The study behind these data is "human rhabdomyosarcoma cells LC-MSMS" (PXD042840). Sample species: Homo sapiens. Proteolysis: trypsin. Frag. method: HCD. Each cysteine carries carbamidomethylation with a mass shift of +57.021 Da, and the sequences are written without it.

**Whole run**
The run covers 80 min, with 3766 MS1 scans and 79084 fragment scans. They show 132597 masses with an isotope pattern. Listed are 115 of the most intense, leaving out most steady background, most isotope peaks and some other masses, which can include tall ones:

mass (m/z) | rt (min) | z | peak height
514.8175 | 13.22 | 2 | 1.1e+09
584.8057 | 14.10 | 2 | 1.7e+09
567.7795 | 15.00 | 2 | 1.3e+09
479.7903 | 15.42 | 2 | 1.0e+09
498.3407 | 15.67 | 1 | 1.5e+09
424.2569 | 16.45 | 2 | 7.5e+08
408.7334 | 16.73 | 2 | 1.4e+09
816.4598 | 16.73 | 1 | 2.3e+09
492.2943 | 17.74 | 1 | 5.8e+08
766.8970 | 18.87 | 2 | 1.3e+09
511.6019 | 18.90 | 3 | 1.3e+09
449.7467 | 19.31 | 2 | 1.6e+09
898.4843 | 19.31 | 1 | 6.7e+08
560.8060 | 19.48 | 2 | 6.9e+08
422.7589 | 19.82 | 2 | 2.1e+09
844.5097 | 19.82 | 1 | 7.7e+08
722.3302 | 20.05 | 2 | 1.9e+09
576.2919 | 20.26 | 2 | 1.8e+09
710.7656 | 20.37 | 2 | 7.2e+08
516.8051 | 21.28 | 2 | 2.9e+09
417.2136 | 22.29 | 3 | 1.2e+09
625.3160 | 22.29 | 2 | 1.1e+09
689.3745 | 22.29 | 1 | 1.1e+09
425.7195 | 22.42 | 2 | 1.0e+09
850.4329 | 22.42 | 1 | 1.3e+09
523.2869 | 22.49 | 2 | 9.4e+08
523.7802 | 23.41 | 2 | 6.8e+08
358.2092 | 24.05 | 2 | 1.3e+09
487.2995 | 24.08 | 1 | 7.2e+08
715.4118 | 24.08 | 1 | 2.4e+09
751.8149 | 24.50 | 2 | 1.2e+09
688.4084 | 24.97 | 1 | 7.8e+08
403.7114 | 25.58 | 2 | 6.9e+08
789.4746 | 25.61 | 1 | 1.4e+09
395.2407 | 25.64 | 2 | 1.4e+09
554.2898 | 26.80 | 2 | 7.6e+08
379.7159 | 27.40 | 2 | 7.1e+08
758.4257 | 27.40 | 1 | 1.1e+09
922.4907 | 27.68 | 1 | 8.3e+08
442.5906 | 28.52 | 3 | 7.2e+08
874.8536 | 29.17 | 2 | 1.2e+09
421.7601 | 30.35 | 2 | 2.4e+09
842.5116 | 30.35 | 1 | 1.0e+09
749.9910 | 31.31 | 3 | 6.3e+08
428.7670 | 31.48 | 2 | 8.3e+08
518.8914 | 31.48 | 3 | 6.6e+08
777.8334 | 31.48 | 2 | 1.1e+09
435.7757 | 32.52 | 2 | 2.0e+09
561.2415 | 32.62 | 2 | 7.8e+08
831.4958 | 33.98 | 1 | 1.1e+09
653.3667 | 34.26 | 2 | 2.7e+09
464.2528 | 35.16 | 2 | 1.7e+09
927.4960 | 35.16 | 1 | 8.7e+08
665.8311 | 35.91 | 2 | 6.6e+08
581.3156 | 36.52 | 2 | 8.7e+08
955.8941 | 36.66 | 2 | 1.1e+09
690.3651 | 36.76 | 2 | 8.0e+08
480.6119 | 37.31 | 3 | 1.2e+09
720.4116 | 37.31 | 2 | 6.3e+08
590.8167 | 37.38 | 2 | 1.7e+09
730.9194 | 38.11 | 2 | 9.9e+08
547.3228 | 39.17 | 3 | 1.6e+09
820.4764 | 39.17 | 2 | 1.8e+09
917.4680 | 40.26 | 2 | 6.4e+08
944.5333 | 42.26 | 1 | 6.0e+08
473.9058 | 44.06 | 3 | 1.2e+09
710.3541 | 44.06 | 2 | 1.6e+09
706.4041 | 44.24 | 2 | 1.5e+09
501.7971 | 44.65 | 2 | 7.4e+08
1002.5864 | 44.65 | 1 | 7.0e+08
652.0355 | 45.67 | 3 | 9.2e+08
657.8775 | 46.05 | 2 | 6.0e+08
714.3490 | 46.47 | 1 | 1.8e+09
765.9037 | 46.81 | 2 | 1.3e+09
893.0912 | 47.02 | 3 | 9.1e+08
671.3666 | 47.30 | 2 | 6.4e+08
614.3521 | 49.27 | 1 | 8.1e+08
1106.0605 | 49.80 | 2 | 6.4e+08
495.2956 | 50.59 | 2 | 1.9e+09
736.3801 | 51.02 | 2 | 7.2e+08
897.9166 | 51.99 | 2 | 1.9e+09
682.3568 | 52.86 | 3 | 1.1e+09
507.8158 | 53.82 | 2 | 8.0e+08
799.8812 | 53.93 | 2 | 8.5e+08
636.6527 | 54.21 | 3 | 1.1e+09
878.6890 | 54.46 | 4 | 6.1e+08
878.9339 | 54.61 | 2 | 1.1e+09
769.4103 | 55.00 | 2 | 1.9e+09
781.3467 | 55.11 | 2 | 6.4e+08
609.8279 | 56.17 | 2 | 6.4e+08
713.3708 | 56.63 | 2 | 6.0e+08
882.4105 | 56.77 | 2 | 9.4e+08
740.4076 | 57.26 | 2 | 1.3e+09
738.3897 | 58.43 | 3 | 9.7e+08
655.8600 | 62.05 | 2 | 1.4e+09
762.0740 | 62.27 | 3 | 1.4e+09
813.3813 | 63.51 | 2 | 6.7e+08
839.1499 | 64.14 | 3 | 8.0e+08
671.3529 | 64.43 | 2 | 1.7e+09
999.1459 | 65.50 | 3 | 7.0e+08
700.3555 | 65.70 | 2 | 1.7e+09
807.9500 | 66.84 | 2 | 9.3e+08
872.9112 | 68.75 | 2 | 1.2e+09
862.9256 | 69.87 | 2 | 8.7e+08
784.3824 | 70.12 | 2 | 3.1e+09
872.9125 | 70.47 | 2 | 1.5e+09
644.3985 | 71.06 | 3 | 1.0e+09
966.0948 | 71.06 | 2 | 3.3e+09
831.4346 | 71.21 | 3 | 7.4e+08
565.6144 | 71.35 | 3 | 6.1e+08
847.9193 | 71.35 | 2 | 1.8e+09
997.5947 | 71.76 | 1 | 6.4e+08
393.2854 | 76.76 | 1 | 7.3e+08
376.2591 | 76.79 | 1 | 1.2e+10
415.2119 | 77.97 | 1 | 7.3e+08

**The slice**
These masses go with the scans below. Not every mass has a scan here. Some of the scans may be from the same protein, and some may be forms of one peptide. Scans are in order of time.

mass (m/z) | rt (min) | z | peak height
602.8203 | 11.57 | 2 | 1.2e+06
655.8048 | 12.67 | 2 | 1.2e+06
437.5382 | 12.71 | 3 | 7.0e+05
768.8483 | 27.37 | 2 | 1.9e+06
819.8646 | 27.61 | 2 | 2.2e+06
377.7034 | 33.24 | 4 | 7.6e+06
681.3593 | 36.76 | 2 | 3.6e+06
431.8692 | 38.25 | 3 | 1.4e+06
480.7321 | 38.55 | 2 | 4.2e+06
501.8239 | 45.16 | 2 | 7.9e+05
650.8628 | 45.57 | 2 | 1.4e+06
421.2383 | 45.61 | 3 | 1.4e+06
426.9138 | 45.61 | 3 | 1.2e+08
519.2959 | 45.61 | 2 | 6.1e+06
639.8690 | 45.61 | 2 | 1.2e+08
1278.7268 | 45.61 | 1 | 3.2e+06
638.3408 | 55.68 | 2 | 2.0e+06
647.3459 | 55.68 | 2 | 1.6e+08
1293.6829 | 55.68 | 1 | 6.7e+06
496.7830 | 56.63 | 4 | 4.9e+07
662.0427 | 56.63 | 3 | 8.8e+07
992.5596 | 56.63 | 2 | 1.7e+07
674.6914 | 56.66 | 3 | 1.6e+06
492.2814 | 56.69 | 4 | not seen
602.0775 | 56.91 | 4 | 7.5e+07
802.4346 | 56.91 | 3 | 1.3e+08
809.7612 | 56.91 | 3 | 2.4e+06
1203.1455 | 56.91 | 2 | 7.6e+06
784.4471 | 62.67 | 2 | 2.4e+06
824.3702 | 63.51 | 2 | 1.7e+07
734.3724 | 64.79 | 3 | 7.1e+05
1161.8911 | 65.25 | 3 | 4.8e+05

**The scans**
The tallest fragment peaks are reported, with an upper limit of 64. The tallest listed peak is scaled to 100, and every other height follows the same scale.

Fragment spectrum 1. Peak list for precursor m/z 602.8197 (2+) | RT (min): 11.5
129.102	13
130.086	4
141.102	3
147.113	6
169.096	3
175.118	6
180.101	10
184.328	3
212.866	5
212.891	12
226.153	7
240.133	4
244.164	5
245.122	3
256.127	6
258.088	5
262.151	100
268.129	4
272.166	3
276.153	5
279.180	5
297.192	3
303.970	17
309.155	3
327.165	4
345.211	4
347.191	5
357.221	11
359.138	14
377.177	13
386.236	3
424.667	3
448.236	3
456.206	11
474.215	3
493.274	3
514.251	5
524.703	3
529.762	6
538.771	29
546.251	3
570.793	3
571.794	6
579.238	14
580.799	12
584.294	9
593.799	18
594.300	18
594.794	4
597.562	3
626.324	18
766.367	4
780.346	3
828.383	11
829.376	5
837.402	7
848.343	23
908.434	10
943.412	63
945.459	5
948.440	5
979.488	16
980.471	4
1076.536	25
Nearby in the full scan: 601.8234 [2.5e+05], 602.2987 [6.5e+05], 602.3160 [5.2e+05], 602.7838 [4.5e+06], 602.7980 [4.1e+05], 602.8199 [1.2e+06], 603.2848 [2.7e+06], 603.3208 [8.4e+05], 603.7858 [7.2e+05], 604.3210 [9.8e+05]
What each peak is: none made
First choice: no peptide assigned

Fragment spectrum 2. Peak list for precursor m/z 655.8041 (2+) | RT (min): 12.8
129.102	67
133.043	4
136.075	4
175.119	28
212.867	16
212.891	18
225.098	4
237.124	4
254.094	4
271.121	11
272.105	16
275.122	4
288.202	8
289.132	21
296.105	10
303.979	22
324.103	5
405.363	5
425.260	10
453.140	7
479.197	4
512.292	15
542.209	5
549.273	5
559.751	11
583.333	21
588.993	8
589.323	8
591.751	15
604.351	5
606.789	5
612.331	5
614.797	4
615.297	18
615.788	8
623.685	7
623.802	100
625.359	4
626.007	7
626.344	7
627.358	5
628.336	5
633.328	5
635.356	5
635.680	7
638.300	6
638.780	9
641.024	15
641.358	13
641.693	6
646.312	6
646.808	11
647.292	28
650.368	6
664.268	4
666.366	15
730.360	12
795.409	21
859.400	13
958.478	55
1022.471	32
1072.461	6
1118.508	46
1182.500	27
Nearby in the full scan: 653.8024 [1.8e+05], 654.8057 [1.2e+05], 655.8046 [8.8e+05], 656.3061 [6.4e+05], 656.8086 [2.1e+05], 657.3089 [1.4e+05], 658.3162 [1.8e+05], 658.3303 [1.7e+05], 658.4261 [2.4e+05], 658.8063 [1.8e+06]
What each peak is: {"precursor-CH4SO++": 623.80, "y8+": 1022.47, "y1+": 175.12, "precursor-NH3++": 647.29, "y9+": 1182.50, "b2+": 289.13, "y7-CH4SO+": 795.41, "y5+": 583.33, "b2-NH3+": 272.11, "y4+": 512.29, "y9++": 591.75, "y6-CH4SO+": 666.37, "y7+": 859.40, "y6+": 730.36, "b2-H2O+": 271.12, "y9-CH4SO++": 559.75, "y3+": 425.26, "y2+": 288.20, "internal-CYE": 453.14, "imm. C(cam)": 133.04, "b5-CH4SO+": 664.27, "imm. Y": 136.08}
First choice: KCYEM(ox)ASHLR
Estimated confidence: almost certain, 99%

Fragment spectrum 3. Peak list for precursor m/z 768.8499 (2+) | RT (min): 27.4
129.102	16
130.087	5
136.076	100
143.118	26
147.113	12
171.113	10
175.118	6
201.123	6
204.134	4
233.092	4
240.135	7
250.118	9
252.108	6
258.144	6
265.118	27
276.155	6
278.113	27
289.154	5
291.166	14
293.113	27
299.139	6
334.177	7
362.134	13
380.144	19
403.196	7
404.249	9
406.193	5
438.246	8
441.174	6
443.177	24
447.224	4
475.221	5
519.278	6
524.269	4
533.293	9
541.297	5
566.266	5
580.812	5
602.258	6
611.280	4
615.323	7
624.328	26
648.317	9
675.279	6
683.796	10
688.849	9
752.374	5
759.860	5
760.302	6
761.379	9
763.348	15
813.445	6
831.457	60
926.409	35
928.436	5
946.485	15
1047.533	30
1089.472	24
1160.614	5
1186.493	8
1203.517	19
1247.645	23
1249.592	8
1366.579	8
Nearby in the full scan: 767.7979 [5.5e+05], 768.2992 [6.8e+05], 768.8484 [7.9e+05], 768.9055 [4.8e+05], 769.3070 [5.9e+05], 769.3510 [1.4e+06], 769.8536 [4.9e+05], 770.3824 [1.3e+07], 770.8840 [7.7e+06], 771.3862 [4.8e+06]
What each peak is: {"imm. Y": 136.08, "y7+": 926.41, "internal-YN": 278.11, "a2+": 143.12, "y8+": 1089.47, "y9+": 1203.52, "y1-H2O+": 129.10, "y6+": 763.35, "y1+": 147.11, "y10++": 683.80, "b2+": 171.11, "internal-YN-CO": 250.12, "y5+": 648.32, "y4+": 533.29, "y3+": 404.25, "y9-NH3+": 1186.49, "y10+": 1366.58, "b3+": 334.18, "y10-NH3++": 675.28, "y2+": 276.16, "y2-H2O+": 258.14, "y9++": 602.26, "internal-YNY": 441.17, "y1-NH3+": 130.09, "b5+": 611.28}
First choice: GLYNYYDDEKEK
Estimated confidence: almost certain, 99%

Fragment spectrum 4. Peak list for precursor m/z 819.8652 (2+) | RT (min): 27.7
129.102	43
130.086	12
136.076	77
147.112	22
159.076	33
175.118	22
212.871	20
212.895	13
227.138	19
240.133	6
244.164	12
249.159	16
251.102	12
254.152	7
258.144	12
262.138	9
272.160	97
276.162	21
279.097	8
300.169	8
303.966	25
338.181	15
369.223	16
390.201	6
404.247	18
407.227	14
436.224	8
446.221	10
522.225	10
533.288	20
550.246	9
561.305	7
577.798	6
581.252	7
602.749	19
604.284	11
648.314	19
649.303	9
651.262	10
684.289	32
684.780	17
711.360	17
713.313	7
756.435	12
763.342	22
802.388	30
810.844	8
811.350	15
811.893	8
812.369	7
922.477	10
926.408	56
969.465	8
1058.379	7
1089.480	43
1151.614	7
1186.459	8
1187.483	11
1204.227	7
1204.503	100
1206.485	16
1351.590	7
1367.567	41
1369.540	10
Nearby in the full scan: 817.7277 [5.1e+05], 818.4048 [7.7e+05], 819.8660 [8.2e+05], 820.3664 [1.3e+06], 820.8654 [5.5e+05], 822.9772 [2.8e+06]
Relative to scan 3, this peptide measures about 102.03 Da heavier. Recurring here: scan 3's y1+, y3+, y4+, y5+, y6+, y7+ and y8+. Shifted by that mass: that scan's b5+ to 713.31 (b6+ here).
What each peak is: {"y9+": 1204.50, "b3+": 272.16, "imm. Y": 136.08, "y7+": 926.41, "y1-H2O+": 129.10, "y8+": 1089.48, "y10+": 1367.57, "b2+": 159.08, "y10++": 684.29, "y1+": 147.11, "y6+": 763.34, "y4+": 533.29, "y9++": 602.75, "y5+": 648.31, "y3+": 404.25, "precursor-NH3++": 811.35, "y1-NH3+": 130.09, "y2-H2O+": 258.14, "internal-YN(deam)-CO": 251.10, "a3+": 244.16, "y9-NH3+": 1187.48, "b5+": 550.25, "precursor-H2O++": 810.84, "internal-YN(deam)": 279.10, "b6+": 713.31, "b3-H2O+": 254.15}
First choice: TGLYN(deam)YYDDEKEK
Estimated confidence: almost certain, 99%

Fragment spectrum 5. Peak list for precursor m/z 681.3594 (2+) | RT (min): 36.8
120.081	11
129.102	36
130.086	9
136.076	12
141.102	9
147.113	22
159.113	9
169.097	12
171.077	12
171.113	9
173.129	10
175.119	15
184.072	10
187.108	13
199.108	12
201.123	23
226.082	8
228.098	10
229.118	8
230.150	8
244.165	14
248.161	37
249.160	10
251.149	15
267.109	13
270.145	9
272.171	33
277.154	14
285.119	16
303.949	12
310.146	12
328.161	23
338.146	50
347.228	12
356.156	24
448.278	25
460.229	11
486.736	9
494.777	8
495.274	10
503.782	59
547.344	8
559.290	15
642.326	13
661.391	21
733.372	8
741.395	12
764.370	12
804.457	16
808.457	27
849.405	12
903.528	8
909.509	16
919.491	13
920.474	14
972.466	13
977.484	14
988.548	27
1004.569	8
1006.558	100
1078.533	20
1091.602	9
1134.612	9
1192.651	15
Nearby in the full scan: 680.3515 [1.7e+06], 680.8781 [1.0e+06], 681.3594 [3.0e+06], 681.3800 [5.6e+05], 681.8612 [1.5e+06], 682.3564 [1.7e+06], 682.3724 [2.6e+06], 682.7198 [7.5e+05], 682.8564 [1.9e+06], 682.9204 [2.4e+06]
What each peak is: {"y9+": 1006.56, "y9++": 503.78, "b5-H2O+": 338.15, "y2+": 248.16, "y1-H2O+": 129.10, "y9-H2O+": 988.55, "y7+": 808.46, "y4+": 448.28, "b5+": 356.16, "internal-VT": 201.12, "a5+": 328.16, "y1+": 147.11, "y6+": 661.39, "b4+": 285.12, "y8+": 909.51, "internal-PTFNV": 559.29, "b4-H2O+": 267.11, "internal-AP": 169.10, "b2+": 171.08, "y3+": 347.23, "internal-PT": 199.11, "imm. F": 120.08, "b3+": 228.10, "internal-VT-CO": 173.13, "y9-NH3++": 495.27, "y1-NH3+": 130.09, "y11+": 1134.61, "internal-AP-CO": 141.10, "internal-PT-CO": 171.11, "internal-APT": 270.15, "y5+": 547.34, "y2-H2O+": 230.15, "y9-H2O++": 494.78}
First choice: ST(-h2o)GGAPTFNVTVTK
Estimated confidence: about even, 55%
Alternatives: S(-h2o)TGGAPTFNVTVTK, less likely, 35%
These differ only in where the modification sits.

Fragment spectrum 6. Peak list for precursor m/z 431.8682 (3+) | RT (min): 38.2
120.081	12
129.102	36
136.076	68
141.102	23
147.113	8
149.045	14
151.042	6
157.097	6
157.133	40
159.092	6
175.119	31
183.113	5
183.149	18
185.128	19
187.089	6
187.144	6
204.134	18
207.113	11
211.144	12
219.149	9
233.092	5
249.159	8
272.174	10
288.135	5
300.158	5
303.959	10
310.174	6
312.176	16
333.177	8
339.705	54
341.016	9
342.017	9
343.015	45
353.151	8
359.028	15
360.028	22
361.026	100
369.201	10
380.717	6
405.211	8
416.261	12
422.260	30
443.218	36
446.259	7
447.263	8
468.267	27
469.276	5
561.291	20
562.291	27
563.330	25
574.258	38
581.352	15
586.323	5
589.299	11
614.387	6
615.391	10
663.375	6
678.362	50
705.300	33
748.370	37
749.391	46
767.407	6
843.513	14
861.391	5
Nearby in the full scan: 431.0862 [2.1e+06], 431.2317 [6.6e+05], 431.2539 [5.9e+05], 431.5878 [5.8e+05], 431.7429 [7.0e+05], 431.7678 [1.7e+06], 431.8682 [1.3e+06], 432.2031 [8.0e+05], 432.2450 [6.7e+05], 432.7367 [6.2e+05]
What each peak is: {"imm. Y": 136.08, "y4+": 574.26, "y3+": 443.22, "y5+": 705.30, "y1+": 175.12, "y2+": 312.18, "b6+": 589.30, "y5++": 353.15, "internal-GVM": 288.14, "y7+": 861.39, "b2+": 233.09}
First choice: S(-h2o)YTVGVMMMHR
Estimated confidence: about even, 60%
Alternatives: SYT(-h2o)VGVMMMHR, less likely, 25%
These differ only in where the modification sits.

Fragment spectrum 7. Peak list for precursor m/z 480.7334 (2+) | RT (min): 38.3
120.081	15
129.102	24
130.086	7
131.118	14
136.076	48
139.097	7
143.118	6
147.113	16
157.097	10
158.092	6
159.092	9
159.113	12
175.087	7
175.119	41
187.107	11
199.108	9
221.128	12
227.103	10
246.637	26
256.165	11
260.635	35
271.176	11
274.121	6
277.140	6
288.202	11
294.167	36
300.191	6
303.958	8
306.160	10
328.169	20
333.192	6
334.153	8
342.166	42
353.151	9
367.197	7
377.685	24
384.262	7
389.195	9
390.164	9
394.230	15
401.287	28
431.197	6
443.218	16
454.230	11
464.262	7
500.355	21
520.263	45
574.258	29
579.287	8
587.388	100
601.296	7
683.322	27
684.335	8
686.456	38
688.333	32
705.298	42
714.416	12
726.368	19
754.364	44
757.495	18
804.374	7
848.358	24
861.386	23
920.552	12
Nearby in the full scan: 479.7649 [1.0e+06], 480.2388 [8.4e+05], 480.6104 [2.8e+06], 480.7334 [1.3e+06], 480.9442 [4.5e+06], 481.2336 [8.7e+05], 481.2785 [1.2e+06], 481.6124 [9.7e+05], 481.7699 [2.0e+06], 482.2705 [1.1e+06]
What each peak is: {"y5+": 705.30, "y1+": 175.12, "y2-H2O+": 294.17, "y4+": 574.26, "a2+": 129.10, "y7+": 861.39, "y3+": 443.22, "b3+": 256.17, "b2+": 157.10, "y5++": 353.15, "y7++": 431.20, "y1-NH3+": 158.09}
First choice: VGVMMMHR
Estimated confidence: almost certain, 99%

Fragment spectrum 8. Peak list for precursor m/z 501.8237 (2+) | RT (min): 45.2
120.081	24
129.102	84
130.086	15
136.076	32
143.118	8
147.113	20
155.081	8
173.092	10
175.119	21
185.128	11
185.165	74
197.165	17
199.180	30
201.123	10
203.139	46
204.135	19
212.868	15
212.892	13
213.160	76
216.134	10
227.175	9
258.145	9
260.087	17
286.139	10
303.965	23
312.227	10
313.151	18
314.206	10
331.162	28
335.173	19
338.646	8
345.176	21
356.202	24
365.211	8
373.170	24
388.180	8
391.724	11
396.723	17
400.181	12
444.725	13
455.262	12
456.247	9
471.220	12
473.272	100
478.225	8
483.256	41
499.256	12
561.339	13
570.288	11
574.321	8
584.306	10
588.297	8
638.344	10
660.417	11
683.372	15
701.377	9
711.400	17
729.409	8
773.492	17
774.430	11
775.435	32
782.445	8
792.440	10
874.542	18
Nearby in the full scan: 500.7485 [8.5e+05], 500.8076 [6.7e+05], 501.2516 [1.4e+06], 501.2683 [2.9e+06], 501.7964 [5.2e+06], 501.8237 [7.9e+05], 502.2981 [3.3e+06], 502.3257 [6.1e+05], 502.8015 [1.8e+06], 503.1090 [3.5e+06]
What each peak is: {"y1-H2O+": 129.10, "y1+": 147.11, "y3+": 335.17, "y2+": 204.14, "y8+": 874.54, "y7+": 773.49, "y1-NH3+": 130.09, "y5+": 561.34, "y6+": 660.42}
First choice: KTLVLLMGK
Estimated confidence: highly likely, 90%

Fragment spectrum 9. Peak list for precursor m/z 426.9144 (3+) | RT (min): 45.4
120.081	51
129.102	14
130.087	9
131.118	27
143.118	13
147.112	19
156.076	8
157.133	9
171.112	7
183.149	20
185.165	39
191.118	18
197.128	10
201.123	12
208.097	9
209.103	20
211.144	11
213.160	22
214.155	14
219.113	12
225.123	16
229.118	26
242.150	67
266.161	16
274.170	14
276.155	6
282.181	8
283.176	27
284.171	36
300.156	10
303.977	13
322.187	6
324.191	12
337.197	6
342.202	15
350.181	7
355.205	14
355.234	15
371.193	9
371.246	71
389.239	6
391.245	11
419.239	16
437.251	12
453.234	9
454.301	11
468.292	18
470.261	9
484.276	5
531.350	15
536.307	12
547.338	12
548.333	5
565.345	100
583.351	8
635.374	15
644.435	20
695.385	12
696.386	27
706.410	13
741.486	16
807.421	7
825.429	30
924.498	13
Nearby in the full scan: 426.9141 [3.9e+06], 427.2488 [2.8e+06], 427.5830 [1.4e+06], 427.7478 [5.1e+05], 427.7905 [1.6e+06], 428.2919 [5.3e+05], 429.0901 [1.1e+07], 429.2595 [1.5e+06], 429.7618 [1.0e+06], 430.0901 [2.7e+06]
What each peak is: {"y5+": 565.35, "b2+": 242.15, "y2+": 284.17, "y7+": 825.43, "y6+": 696.39, "y5++": 283.18, "y1+": 147.11, "y4+": 468.29, "y2-H2O+": 266.16, "internal-PLAH": 419.24, "b2-NH3+": 225.12, "internal-IVE": 342.20, "b3+": 355.23, "a2+": 214.16, "y3+": 355.21, "y1-H2O+": 129.10, "y8+": 924.50, "internal-IVE-H2O": 324.19, "b4+": 454.30, "y1-NH3+": 130.09, "internal-QIVE": 470.26, "internal-PLA": 282.18, "y7-H2O+": 807.42, "y3-H2O+": 337.20, "internal-LAH": 322.19}
First choice: LQIVEMPLAHK
Estimated confidence: almost certain, 99%

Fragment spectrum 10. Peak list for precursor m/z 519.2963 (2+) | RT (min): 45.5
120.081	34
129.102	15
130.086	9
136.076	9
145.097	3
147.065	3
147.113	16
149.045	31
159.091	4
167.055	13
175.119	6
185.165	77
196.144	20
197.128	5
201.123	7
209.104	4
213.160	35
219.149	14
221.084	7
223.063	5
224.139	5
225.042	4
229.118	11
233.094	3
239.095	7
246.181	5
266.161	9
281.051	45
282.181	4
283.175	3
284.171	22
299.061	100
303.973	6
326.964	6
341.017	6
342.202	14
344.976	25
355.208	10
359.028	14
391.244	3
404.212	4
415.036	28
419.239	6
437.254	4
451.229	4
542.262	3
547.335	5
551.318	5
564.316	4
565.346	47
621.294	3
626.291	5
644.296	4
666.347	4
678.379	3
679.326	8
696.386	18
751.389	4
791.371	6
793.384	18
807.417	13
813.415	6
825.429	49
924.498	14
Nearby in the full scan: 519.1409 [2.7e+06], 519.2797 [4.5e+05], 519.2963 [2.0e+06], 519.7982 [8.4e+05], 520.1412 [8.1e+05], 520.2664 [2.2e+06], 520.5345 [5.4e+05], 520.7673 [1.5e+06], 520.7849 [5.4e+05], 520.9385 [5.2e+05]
Relative to scan 9, the neutral mass is about 241.14 Da lighter. The two peak together, so the shorter may have broken off the longer in the ion source. The peaks in common include that scan's y1+, y2+, y3+, y5+, y5++, y6+, y7+ and y8+. Moved by the same mass: scan 9's b4+ to 213.16 (b2+ here).
What each peak is: {"a2+": 185.17, "y7+": 825.43, "y5+": 565.35, "b2+": 213.16, "y2+": 284.17, "y6+": 696.39, "y1+": 147.11, "y1-H2O+": 129.10, "y8+": 924.50, "b3+": 342.20, "y7-H2O+": 807.42, "y3+": 355.21, "y2-H2O+": 266.16, "y1-NH3+": 130.09, "internal-PLAH": 419.24, "y7-H2O++": 404.21, "internal-PLA": 282.18, "y5++": 283.18}
First choice: IVEMPLAHK
Estimated confidence: almost certain, 99%

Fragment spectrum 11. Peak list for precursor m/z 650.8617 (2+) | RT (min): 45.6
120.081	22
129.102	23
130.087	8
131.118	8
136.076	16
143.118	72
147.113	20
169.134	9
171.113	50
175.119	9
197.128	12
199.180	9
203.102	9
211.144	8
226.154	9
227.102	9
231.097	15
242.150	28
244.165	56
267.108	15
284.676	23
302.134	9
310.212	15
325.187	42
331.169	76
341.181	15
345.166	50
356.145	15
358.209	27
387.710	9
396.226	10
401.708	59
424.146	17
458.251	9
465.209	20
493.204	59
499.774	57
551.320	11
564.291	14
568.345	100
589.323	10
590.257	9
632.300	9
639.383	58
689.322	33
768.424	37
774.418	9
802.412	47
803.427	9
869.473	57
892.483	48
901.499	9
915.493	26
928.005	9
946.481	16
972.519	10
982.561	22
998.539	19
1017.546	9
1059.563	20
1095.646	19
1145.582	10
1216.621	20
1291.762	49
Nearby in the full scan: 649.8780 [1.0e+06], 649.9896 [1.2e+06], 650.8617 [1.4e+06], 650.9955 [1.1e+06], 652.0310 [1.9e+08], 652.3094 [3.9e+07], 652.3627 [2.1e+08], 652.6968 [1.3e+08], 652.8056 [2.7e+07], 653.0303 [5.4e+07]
What each peak is: none made
First choice: no peptide assigned

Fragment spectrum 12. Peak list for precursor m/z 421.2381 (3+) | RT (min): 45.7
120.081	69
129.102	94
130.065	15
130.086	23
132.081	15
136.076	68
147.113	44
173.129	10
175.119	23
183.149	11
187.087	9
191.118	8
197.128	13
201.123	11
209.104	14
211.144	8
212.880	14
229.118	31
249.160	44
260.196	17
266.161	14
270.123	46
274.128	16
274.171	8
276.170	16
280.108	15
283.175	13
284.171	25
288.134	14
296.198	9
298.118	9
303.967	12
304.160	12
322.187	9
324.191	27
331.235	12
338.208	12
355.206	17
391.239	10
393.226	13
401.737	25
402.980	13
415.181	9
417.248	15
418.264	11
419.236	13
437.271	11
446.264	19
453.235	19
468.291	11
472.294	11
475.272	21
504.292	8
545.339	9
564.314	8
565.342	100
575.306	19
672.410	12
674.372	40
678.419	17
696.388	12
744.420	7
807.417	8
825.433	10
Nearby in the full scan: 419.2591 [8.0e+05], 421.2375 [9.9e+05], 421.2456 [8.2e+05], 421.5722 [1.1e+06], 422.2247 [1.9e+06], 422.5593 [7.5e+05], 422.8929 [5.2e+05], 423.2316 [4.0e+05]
Compared with scan 9, this peptide measures about 17.03 Da lighter. The peaks in common include that scan's y1+, y2+, y3+, y4+, y5+, y5++, y6+ and y7+. Shifted by that mass: that scan's b3+ to 338.21, b4+ to 437.27.
What each peak is: {"y5+": 565.34, "y1-H2O+": 129.10, "y1+": 147.11, "internal-Q(-nh3)IV": 324.19, "y2+": 284.17, "y1-NH3+": 130.09, "internal-Q(-nh3)IVE": 453.24, "y3+": 355.21, "y2-H2O+": 266.16, "y5++": 283.18, "internal-PLAH": 419.24, "a2+": 197.13, "b3+": 338.21, "y6+": 696.39, "y4+": 468.29, "b4+": 437.27, "y7+": 825.43, "internal-LAH": 322.19, "y7-H2O+": 807.42}
First choice: LQ(-nh3)IVEMPLAHK
Estimated confidence: more likely than not, 70%

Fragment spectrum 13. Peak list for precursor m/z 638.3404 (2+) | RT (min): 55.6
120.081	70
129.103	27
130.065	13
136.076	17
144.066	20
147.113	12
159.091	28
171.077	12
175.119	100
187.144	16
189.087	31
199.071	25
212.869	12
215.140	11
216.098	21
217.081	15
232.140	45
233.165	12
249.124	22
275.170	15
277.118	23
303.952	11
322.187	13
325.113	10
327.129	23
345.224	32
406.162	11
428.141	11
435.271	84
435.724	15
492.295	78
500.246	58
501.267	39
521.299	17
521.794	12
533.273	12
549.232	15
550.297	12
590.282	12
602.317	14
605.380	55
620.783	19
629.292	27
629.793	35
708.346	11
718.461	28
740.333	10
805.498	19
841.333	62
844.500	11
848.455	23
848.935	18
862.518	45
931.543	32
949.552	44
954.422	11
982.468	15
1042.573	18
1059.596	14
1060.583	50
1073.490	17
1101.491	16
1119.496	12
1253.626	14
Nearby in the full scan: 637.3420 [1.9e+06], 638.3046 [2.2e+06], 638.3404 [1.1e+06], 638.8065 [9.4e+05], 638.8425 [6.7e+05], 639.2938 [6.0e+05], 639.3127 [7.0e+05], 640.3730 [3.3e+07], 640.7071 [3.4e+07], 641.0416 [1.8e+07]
What each peak is: {"y1+": 175.12, "y4+": 492.30, "imm. F": 120.08, "y5+": 605.38, "y8+": 862.52, "y2+": 232.14, "y9+": 931.54, "y3+": 345.22, "a2+": 189.09, "y6+": 718.46, "b2-H2O+": 199.07, "b3-H2O+": 327.13, "y7+": 805.50, "y10-NH3+": 1042.57, "y10-H2O++": 521.30, "b2+": 217.08, "y10+": 1059.60, "y10-NH3++": 521.79, "y8-H2O+": 844.50}
First choice: DTQS(-h2o)GSLLFIGR
Estimated confidence: about even, 55%
Alternatives: DT(-h2o)QSGSLLFIGR, less likely, 15%; D(-h2o)TQSGSLLFIGR, less likely, 5%
These differ only in where the modification sits.

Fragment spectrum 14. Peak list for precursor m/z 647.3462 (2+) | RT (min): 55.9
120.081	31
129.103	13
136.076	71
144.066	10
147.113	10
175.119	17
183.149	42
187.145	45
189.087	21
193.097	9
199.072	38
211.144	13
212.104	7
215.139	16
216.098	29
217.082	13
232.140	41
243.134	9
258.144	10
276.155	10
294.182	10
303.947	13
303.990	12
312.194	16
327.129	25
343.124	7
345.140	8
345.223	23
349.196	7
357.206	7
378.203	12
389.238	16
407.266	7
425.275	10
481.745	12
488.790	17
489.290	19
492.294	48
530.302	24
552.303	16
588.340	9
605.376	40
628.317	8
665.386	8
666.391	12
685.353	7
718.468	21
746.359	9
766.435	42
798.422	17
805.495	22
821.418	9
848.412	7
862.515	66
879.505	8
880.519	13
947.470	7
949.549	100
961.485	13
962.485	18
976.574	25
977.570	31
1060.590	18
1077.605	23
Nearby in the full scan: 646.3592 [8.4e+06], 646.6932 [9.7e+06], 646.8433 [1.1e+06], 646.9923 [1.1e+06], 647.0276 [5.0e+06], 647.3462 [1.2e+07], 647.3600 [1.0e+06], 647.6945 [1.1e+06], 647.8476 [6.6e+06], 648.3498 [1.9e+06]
What each peak is: {"y9+": 949.55, "y8+": 862.52, "y4+": 492.29, "y2+": 232.14, "y5+": 605.38, "b2-H2O+": 199.07, "imm. F": 120.08, "internal-QS": 216.10, "b3-H2O+": 327.13, "y10-H2O++": 530.30, "y10+": 1077.61, "y3+": 345.22, "y7+": 805.50, "a2+": 189.09, "y6+": 718.47, "y1+": 175.12, "b2+": 217.08, "internal-GSL": 258.14, "b3+": 345.14}
First choice: DTQSGSLLFIGR
Estimated confidence: almost certain, 99%
Probable second peptide in the scan: KHSQFIGYPITLYLEK (3+), giving y1+ 147.11, y2+ 276.16, y3+ 389.24, y4+ 552.30, b5+ 628.32, y5+ 665.39, y6+ 766.44, b7+ 798.42, b8+ 961.49, y8+ 976.57

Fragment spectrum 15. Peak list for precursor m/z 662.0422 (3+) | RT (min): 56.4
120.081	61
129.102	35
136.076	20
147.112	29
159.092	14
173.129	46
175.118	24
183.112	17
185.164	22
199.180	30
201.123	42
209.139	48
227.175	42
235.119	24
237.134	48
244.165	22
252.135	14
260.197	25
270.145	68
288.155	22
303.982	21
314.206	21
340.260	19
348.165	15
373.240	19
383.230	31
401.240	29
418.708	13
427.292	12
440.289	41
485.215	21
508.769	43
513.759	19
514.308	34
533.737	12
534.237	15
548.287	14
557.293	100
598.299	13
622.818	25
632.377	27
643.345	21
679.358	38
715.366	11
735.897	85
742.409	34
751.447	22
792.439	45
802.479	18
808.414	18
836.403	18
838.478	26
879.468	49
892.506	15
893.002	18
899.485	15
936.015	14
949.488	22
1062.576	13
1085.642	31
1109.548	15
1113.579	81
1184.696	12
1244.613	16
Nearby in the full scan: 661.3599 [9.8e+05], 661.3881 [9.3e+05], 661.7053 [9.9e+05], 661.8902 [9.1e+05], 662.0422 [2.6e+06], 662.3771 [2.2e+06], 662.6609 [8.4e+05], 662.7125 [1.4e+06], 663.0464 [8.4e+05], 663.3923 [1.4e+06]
What each peak is: {"y9++": 557.29, "y9+": 1113.58, "b3-H2O+": 270.15, "y7+": 879.47, "a2+": 173.13, "y13++": 792.44, "y8++": 508.77, "b2+": 201.12, "internal-LI": 227.18, "y11++": 679.36, "y6+": 742.41, "b4-H2O+": 383.23, "internal-LI-CO": 199.18, "b4+": 401.24, "y10++": 622.82, "y1+": 175.12, "internal-PH": 235.12, "b3+": 288.16, "internal-SLI": 314.21, "y5+": 643.35, "internal-LII": 340.26, "y15++ 13C": 893.00, "b2-H2O+": 183.11, "y10+": 1244.61, "y15++": 892.51, "y16++": 936.02, "y9-H2O++": 548.29, "internal-SLII": 427.29}
First choice: LSSLIILMPHHVEPLER
Estimated confidence: almost certain, 99%
Probable second peptide in the scan: HVEWVNALILK (2+), giving y1+ 147.11, b2+ 237.13, y2+ 260.20, b7+ 836.40, b8+ 949.49, b9+ 1062.58, y9+ 1085.64, y10+ 1184.70

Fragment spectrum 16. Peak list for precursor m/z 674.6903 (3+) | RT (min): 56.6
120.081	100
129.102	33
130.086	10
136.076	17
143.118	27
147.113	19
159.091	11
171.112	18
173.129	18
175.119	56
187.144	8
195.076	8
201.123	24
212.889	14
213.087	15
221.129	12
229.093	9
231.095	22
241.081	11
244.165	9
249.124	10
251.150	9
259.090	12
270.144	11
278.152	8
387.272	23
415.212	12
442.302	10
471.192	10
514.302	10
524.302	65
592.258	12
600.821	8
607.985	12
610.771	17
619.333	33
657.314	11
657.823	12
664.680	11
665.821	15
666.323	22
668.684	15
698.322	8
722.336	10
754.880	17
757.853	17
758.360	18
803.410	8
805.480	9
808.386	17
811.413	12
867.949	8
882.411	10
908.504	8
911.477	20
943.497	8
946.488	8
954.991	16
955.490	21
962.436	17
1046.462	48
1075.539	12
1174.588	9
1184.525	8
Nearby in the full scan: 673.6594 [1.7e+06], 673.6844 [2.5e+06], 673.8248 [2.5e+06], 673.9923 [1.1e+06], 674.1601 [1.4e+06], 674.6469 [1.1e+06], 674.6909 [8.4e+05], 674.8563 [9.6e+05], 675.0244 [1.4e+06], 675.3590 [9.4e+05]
Relative to scan 15, this peptide measures about 37.94 Da heavier. The peaks in common include scan 15's b2+ and y1+. Shifted by that mass, divided by the ion's charge: scan 15's y11++ to 698.32, y13++ to 811.41, y15++ to 911.48, y16++ to 954.99.
What each peak is: {"y1+": 175.12, "b2+": 201.12, "y16++ 13C": 955.49, "y15++": 911.48, "a2+": 173.13, "b13++": 754.88, "y16++": 954.99, "precursor-H2O+++": 668.68, "y13++": 811.41, "y15+++": 607.99, "b3-H2O+": 270.14, "y4+": 514.30, "y11++": 698.32, "y16-NH3++": 946.49, "y14++": 867.95, "b14++": 803.41}
First choice: LSSLIILMPHHVEPLER with a calcium ion in place of two protons (+37.947 Da); the site is not settled
Estimated confidence: highly likely, 90%

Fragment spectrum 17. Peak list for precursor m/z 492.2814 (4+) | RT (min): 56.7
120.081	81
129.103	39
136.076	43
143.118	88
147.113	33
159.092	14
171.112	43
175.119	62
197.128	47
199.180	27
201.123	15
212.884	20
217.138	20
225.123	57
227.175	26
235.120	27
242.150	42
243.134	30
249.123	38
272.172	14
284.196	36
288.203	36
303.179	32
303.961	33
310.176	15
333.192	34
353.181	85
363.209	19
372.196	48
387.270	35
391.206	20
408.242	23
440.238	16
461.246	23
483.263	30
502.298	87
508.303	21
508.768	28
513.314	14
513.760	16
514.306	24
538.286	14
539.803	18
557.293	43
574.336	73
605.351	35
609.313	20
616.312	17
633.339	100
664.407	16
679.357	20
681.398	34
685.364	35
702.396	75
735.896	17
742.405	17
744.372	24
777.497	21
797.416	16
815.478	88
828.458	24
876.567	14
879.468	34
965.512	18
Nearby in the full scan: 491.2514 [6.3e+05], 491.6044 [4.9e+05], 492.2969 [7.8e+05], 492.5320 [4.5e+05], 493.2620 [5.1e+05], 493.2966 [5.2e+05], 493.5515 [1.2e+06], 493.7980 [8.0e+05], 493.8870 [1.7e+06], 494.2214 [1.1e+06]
What each peak is: {"y1+": 175.12, "y9++": 557.29, "a3+": 242.15, "y7+": 879.47, "y8++": 508.77, "y11++": 679.36, "y6+": 742.41, "y12++": 735.90, "y7++": 440.24, "b2+": 201.12}
First choice: LSS(-h2o)LIILMPHHVEPLER
Estimated confidence: less likely, 35%

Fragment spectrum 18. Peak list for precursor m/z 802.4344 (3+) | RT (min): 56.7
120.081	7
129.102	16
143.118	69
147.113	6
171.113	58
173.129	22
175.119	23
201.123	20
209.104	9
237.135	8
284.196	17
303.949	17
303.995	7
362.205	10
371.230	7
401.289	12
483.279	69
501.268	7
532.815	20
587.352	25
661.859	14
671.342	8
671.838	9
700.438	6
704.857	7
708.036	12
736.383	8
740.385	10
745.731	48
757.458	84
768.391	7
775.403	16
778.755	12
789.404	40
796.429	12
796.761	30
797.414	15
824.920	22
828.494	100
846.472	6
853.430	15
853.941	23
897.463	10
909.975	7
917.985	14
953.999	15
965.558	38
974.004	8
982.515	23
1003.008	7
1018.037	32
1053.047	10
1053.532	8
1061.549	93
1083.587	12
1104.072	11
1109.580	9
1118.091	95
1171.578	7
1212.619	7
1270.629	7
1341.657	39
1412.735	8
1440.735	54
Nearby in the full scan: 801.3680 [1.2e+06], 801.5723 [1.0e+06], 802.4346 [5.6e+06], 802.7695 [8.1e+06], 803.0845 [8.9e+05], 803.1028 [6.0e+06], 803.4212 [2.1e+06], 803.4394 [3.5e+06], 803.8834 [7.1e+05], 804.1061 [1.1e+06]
What each peak is: {"y8+": 828.49, "y20++": 1118.09, "y19++": 1061.55, "y7+": 757.46, "y9++": 483.28, "a2+": 143.12, "b2+": 171.11, "b13+": 1440.74, "y20+++": 745.73, "b14++": 789.40, "b12+": 1341.66, "y9+": 965.56, "y18++": 1018.04, "precursor-NH3+++": 796.76, "y5+": 587.35, "y17++": 982.52, "y1+": 175.12, "b15++": 824.92, "internal-LS-CO": 173.13, "internal-LS": 201.12, "y10++": 532.82, "b3+": 284.20, "b16++": 853.43, "y14++": 797.41, "y16++": 917.99, "y12++": 661.86, "precursor-H2O+++": 796.43, "y21+++": 778.76, "y19+++": 708.04, "b10+": 1083.59, "y3+": 401.29, "y19-NH3++": 1053.05, "internal-HA": 209.10, "b12++ 13C": 671.84, "y20-NH3++": 1109.58, "internal-VH": 237.14, "a13+": 1412.74, "b12++": 671.34, "y17-NH3++": 974.00, "b4+": 371.23, "b17++": 909.98, "b19++": 1003.01, "b11+": 1212.62, "y6+": 700.44}
First choice: AVLSAEQLRDEEVHAGLGELLR
Estimated confidence: almost certain, 99%

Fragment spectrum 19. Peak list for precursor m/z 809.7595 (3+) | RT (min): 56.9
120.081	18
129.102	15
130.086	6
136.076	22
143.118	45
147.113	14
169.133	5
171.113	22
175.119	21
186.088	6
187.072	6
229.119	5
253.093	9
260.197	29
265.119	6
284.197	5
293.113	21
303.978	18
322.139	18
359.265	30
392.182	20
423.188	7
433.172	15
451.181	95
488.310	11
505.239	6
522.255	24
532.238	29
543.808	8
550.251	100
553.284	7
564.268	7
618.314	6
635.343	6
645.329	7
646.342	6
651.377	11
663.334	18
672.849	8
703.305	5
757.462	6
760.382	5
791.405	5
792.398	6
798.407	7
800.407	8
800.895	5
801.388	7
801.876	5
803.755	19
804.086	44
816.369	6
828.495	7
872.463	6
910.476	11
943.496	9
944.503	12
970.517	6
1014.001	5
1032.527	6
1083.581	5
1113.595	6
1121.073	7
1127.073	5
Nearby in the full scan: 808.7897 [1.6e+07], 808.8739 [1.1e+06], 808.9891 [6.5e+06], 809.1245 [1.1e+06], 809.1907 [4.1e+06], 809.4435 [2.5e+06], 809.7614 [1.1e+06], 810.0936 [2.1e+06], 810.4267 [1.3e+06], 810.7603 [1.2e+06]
What each peak is: {"a2+": 143.12, "precursor-NH3+++": 804.09, "b2+": 171.11, "y1+": 175.12, "precursor-H2O+++": 803.76, "y12++": 672.85, "y8+": 828.50, "y7+": 757.46, "b10+": 1083.58, "b19++": 1014.00, "b21++": 1127.07, "b3+": 284.20}
First choice: AVLSAEQLRDEEVHAGLGELLR + a sodium ion in place of a proton (+21.982 Da) (site open)
Estimated confidence: about even, 40%

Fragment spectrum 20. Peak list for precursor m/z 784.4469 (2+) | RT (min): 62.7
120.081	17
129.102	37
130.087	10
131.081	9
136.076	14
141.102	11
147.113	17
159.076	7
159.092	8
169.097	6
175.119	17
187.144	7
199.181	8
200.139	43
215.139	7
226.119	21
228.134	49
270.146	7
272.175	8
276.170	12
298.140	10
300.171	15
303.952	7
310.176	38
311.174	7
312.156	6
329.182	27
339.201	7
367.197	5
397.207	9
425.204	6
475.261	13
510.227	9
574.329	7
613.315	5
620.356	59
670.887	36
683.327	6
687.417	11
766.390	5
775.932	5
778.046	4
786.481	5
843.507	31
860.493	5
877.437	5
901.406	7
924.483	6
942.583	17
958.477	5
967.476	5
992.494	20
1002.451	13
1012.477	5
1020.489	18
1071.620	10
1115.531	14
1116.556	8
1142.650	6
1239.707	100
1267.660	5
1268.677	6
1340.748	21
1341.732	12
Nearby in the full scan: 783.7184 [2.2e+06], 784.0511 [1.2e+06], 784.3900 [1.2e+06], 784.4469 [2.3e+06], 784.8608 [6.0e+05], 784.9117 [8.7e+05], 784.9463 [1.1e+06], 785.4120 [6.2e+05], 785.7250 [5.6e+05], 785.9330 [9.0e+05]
What each peak is: {"y12+": 1239.71, "y12++": 620.36, "b2+": 228.13, "a2+": 200.14, "y13++": 670.89, "y8+": 843.51, "b3+": 329.18, "y13+": 1340.75, "y9+": 942.58, "y1+": 175.12, "y4+": 475.26, "y6+": 687.42, "internal-PA-CO": 141.10, "y10+": 1071.62, "internal-PAE": 298.14, "internal-PAEV": 397.21, "internal-IT-CO": 187.14, "y5+": 574.33, "b3-H2O+": 311.17, "internal-TPA": 270.15, "internal-IT": 215.14, "y11+": 1142.65, "internal-PA": 169.10, "b3-NH3+": 312.16, "precursor-NH3++": 775.93, "y7+": 786.48}
First choice: NITPAEVGVLVGKDR
Estimated confidence: almost certain, 99%

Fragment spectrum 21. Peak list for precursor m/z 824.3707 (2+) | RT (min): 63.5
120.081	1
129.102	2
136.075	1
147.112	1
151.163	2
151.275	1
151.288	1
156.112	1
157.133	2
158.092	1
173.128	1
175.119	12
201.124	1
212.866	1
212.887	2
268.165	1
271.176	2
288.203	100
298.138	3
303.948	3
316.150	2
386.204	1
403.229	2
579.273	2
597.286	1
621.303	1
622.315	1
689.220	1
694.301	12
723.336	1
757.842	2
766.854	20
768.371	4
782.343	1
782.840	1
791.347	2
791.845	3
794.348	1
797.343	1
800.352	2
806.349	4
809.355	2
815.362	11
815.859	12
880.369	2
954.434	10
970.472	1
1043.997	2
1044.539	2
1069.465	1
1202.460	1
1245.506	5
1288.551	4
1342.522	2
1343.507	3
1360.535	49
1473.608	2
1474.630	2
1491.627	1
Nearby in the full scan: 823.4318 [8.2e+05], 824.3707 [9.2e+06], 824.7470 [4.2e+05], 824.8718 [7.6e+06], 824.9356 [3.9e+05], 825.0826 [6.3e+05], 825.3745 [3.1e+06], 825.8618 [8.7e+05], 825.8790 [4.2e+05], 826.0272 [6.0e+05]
What each peak is: none made
First choice: no reliable match

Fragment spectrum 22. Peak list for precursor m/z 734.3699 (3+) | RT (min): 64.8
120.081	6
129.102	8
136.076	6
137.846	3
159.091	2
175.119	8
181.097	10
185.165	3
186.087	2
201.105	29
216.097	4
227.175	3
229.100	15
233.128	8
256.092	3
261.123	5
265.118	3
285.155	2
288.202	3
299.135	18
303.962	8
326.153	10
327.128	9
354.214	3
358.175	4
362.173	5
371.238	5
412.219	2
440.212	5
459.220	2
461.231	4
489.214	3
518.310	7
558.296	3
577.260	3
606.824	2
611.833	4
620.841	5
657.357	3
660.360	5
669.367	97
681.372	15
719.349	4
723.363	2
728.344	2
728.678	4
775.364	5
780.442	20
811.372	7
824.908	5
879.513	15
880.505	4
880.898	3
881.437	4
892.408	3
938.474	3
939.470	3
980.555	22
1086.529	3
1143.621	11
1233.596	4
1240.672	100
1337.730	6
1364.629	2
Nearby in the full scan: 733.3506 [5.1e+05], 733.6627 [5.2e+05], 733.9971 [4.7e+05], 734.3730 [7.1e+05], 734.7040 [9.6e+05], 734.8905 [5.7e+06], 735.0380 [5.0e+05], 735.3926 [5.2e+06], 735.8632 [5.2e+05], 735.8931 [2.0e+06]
What each peak is: {"a4+": 299.14, "b4+": 327.13, "y1-H2O+": 129.10, "y6+": 811.37, "imm. F": 120.08, "b5+": 440.21, "y12++": 775.36, "y13++": 824.91, "precursor-NH3+++": 728.68, "y14++": 881.44, "y7-H2O++": 461.23, "y9+": 1233.60, "y8+": 1086.53, "y4+": 577.26, "b3+": 256.09, "y7+": 939.47, "imm. W": 159.09, "a5+": 412.22, "y10+": 1364.63}
First choice: T(-h2o)DGALLVNAMFFKPHWDEK
Estimated confidence: less likely, 25%
Alternatives: TD(-h2o)GALLVNAMFFKPHWDEK, less likely, 15%
These differ only in where the modification sits.

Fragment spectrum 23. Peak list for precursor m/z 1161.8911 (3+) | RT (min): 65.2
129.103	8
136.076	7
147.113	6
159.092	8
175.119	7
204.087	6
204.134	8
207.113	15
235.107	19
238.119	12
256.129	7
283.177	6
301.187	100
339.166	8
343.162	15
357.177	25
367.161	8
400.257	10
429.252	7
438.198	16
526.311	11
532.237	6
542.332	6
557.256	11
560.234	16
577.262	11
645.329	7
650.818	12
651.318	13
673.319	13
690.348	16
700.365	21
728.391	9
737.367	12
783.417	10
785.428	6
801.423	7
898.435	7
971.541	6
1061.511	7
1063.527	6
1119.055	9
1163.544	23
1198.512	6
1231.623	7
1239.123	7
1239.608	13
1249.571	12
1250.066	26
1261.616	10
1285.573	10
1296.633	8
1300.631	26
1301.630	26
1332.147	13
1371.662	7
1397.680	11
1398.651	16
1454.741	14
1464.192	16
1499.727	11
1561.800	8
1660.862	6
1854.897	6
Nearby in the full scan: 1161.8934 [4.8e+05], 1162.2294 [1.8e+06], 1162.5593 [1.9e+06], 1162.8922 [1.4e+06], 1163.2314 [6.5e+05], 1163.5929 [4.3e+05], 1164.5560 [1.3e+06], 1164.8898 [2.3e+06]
What each peak is: {"y3+": 301.19, "b2+": 235.11, "b6+": 690.35, "b5-NH3+": 560.23, "internal-IDN": 343.16, "a2+": 207.11, "b6-NH3+": 673.32, "y26++": 1332.15, "y27++": 1397.68, "b5+": 577.26, "y4+": 400.26, "b24++": 1285.57, "imm. W": 159.09, "y25++": 1296.63, "y2+": 204.13, "y15+": 1561.80, "y1-H2O+": 129.10, "imm. Y": 136.08, "y24++": 1239.12, "y16+": 1660.86, "y1+": 147.11, "y3-H2O+": 283.18, "y6+": 542.33}
First choice: AYIDNLMADGTCQDAAIVGYKDSPSVWAAVPGK
Estimated confidence: highly likely, 90%

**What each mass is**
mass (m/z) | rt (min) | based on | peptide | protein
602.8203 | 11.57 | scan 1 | no label | -
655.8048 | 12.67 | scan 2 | KCYEM(ox)ASHLR | PFN1
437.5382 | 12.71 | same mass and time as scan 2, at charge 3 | KCYEM(ox)ASHLR | PFN1
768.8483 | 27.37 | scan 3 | GLYNYYDDEKEK | SERPINH1
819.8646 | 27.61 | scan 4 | TGLYN(deam)YYDDEKEK | SERPINH1
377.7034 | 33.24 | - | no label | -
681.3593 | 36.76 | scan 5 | ST(-h2o)GGAPTFNVTVTK (site uncertain) | PFN1
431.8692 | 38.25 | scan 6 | S(-h2o)YTVGVMMMHR (site uncertain) | SERPINH1
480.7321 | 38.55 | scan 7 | VGVMMMHR | SERPINH1
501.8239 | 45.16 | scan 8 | KTLVLLMGK | PFN1
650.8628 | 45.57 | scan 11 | no label | -
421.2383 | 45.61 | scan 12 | LQ(-nh3)IVEMPLAHK (uncertain) | SERPINH1, if the peptide is right
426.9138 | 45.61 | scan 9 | LQIVEMPLAHK | SERPINH1
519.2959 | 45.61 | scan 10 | IVEMPLAHK | SERPINH1
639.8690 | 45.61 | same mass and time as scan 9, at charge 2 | LQIVEMPLAHK | SERPINH1
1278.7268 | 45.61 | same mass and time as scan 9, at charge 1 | LQIVEMPLAHK | SERPINH1
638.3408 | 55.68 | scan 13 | DTQS(-h2o)GSLLFIGR (uncertain) | SERPINH1, if the peptide is right
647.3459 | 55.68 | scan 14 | DTQSGSLLFIGR | SERPINH1
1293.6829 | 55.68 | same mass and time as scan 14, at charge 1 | DTQSGSLLFIGR | SERPINH1
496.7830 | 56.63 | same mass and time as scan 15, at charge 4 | LSSLIILMPHHVEPLER | SERPINH1
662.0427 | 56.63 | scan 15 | LSSLIILMPHHVEPLER | SERPINH1
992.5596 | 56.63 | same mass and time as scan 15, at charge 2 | LSSLIILMPHHVEPLER | SERPINH1
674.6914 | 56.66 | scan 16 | LSSLIILMPHHVEPLER with a calcium ion in place of two protons (+37.947 Da) (unlocalised) | SERPINH1
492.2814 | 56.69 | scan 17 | LSS(-h2o)LIILMPHHVEPLER (only a guess) | SERPINH1, if the peptide is right
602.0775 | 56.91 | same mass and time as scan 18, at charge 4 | AVLSAEQLRDEEVHAGLGELLR | SERPINH1
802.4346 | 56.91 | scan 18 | AVLSAEQLRDEEVHAGLGELLR | SERPINH1
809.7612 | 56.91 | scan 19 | AVLSAEQLRDEEVHAGLGELLR, carrying a sodium ion in place of a proton (+21.982 Da) at an undetermined site (only a guess) | SERPINH1, if the peptide is right
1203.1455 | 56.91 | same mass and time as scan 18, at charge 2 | AVLSAEQLRDEEVHAGLGELLR | SERPINH1
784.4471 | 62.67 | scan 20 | NITPAEVGVLVGKDR | PFN1
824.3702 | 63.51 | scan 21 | no label | -
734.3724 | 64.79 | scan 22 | T(-h2o)DGALLVNAMFFKPHWDEK (only a guess) | SERPINH1, if the peptide is right
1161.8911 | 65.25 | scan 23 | AYIDNLMADGTCQDAAIVGYKDSPSVWAAVPGK | PFN1

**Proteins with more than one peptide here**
- Scans 2, 5, 8, 20 and 23: 5 peptides of Profilin-1 (PFN1, P07737). These scans cover residues 6-38, 42-56, 92-105, 108-116 and 127-136 of its 140 residues.
- Scans 3, 4, 6, 7, 9, 10, 14, 15, 16 and 18: 9 peptides of Serpin H1 (SERPINH1, P50454). These scans cover residues 95-116, 229-280 and 394-405 of its 418 residues. Scans 12, 13, 17, 19 and 22 may belong here too.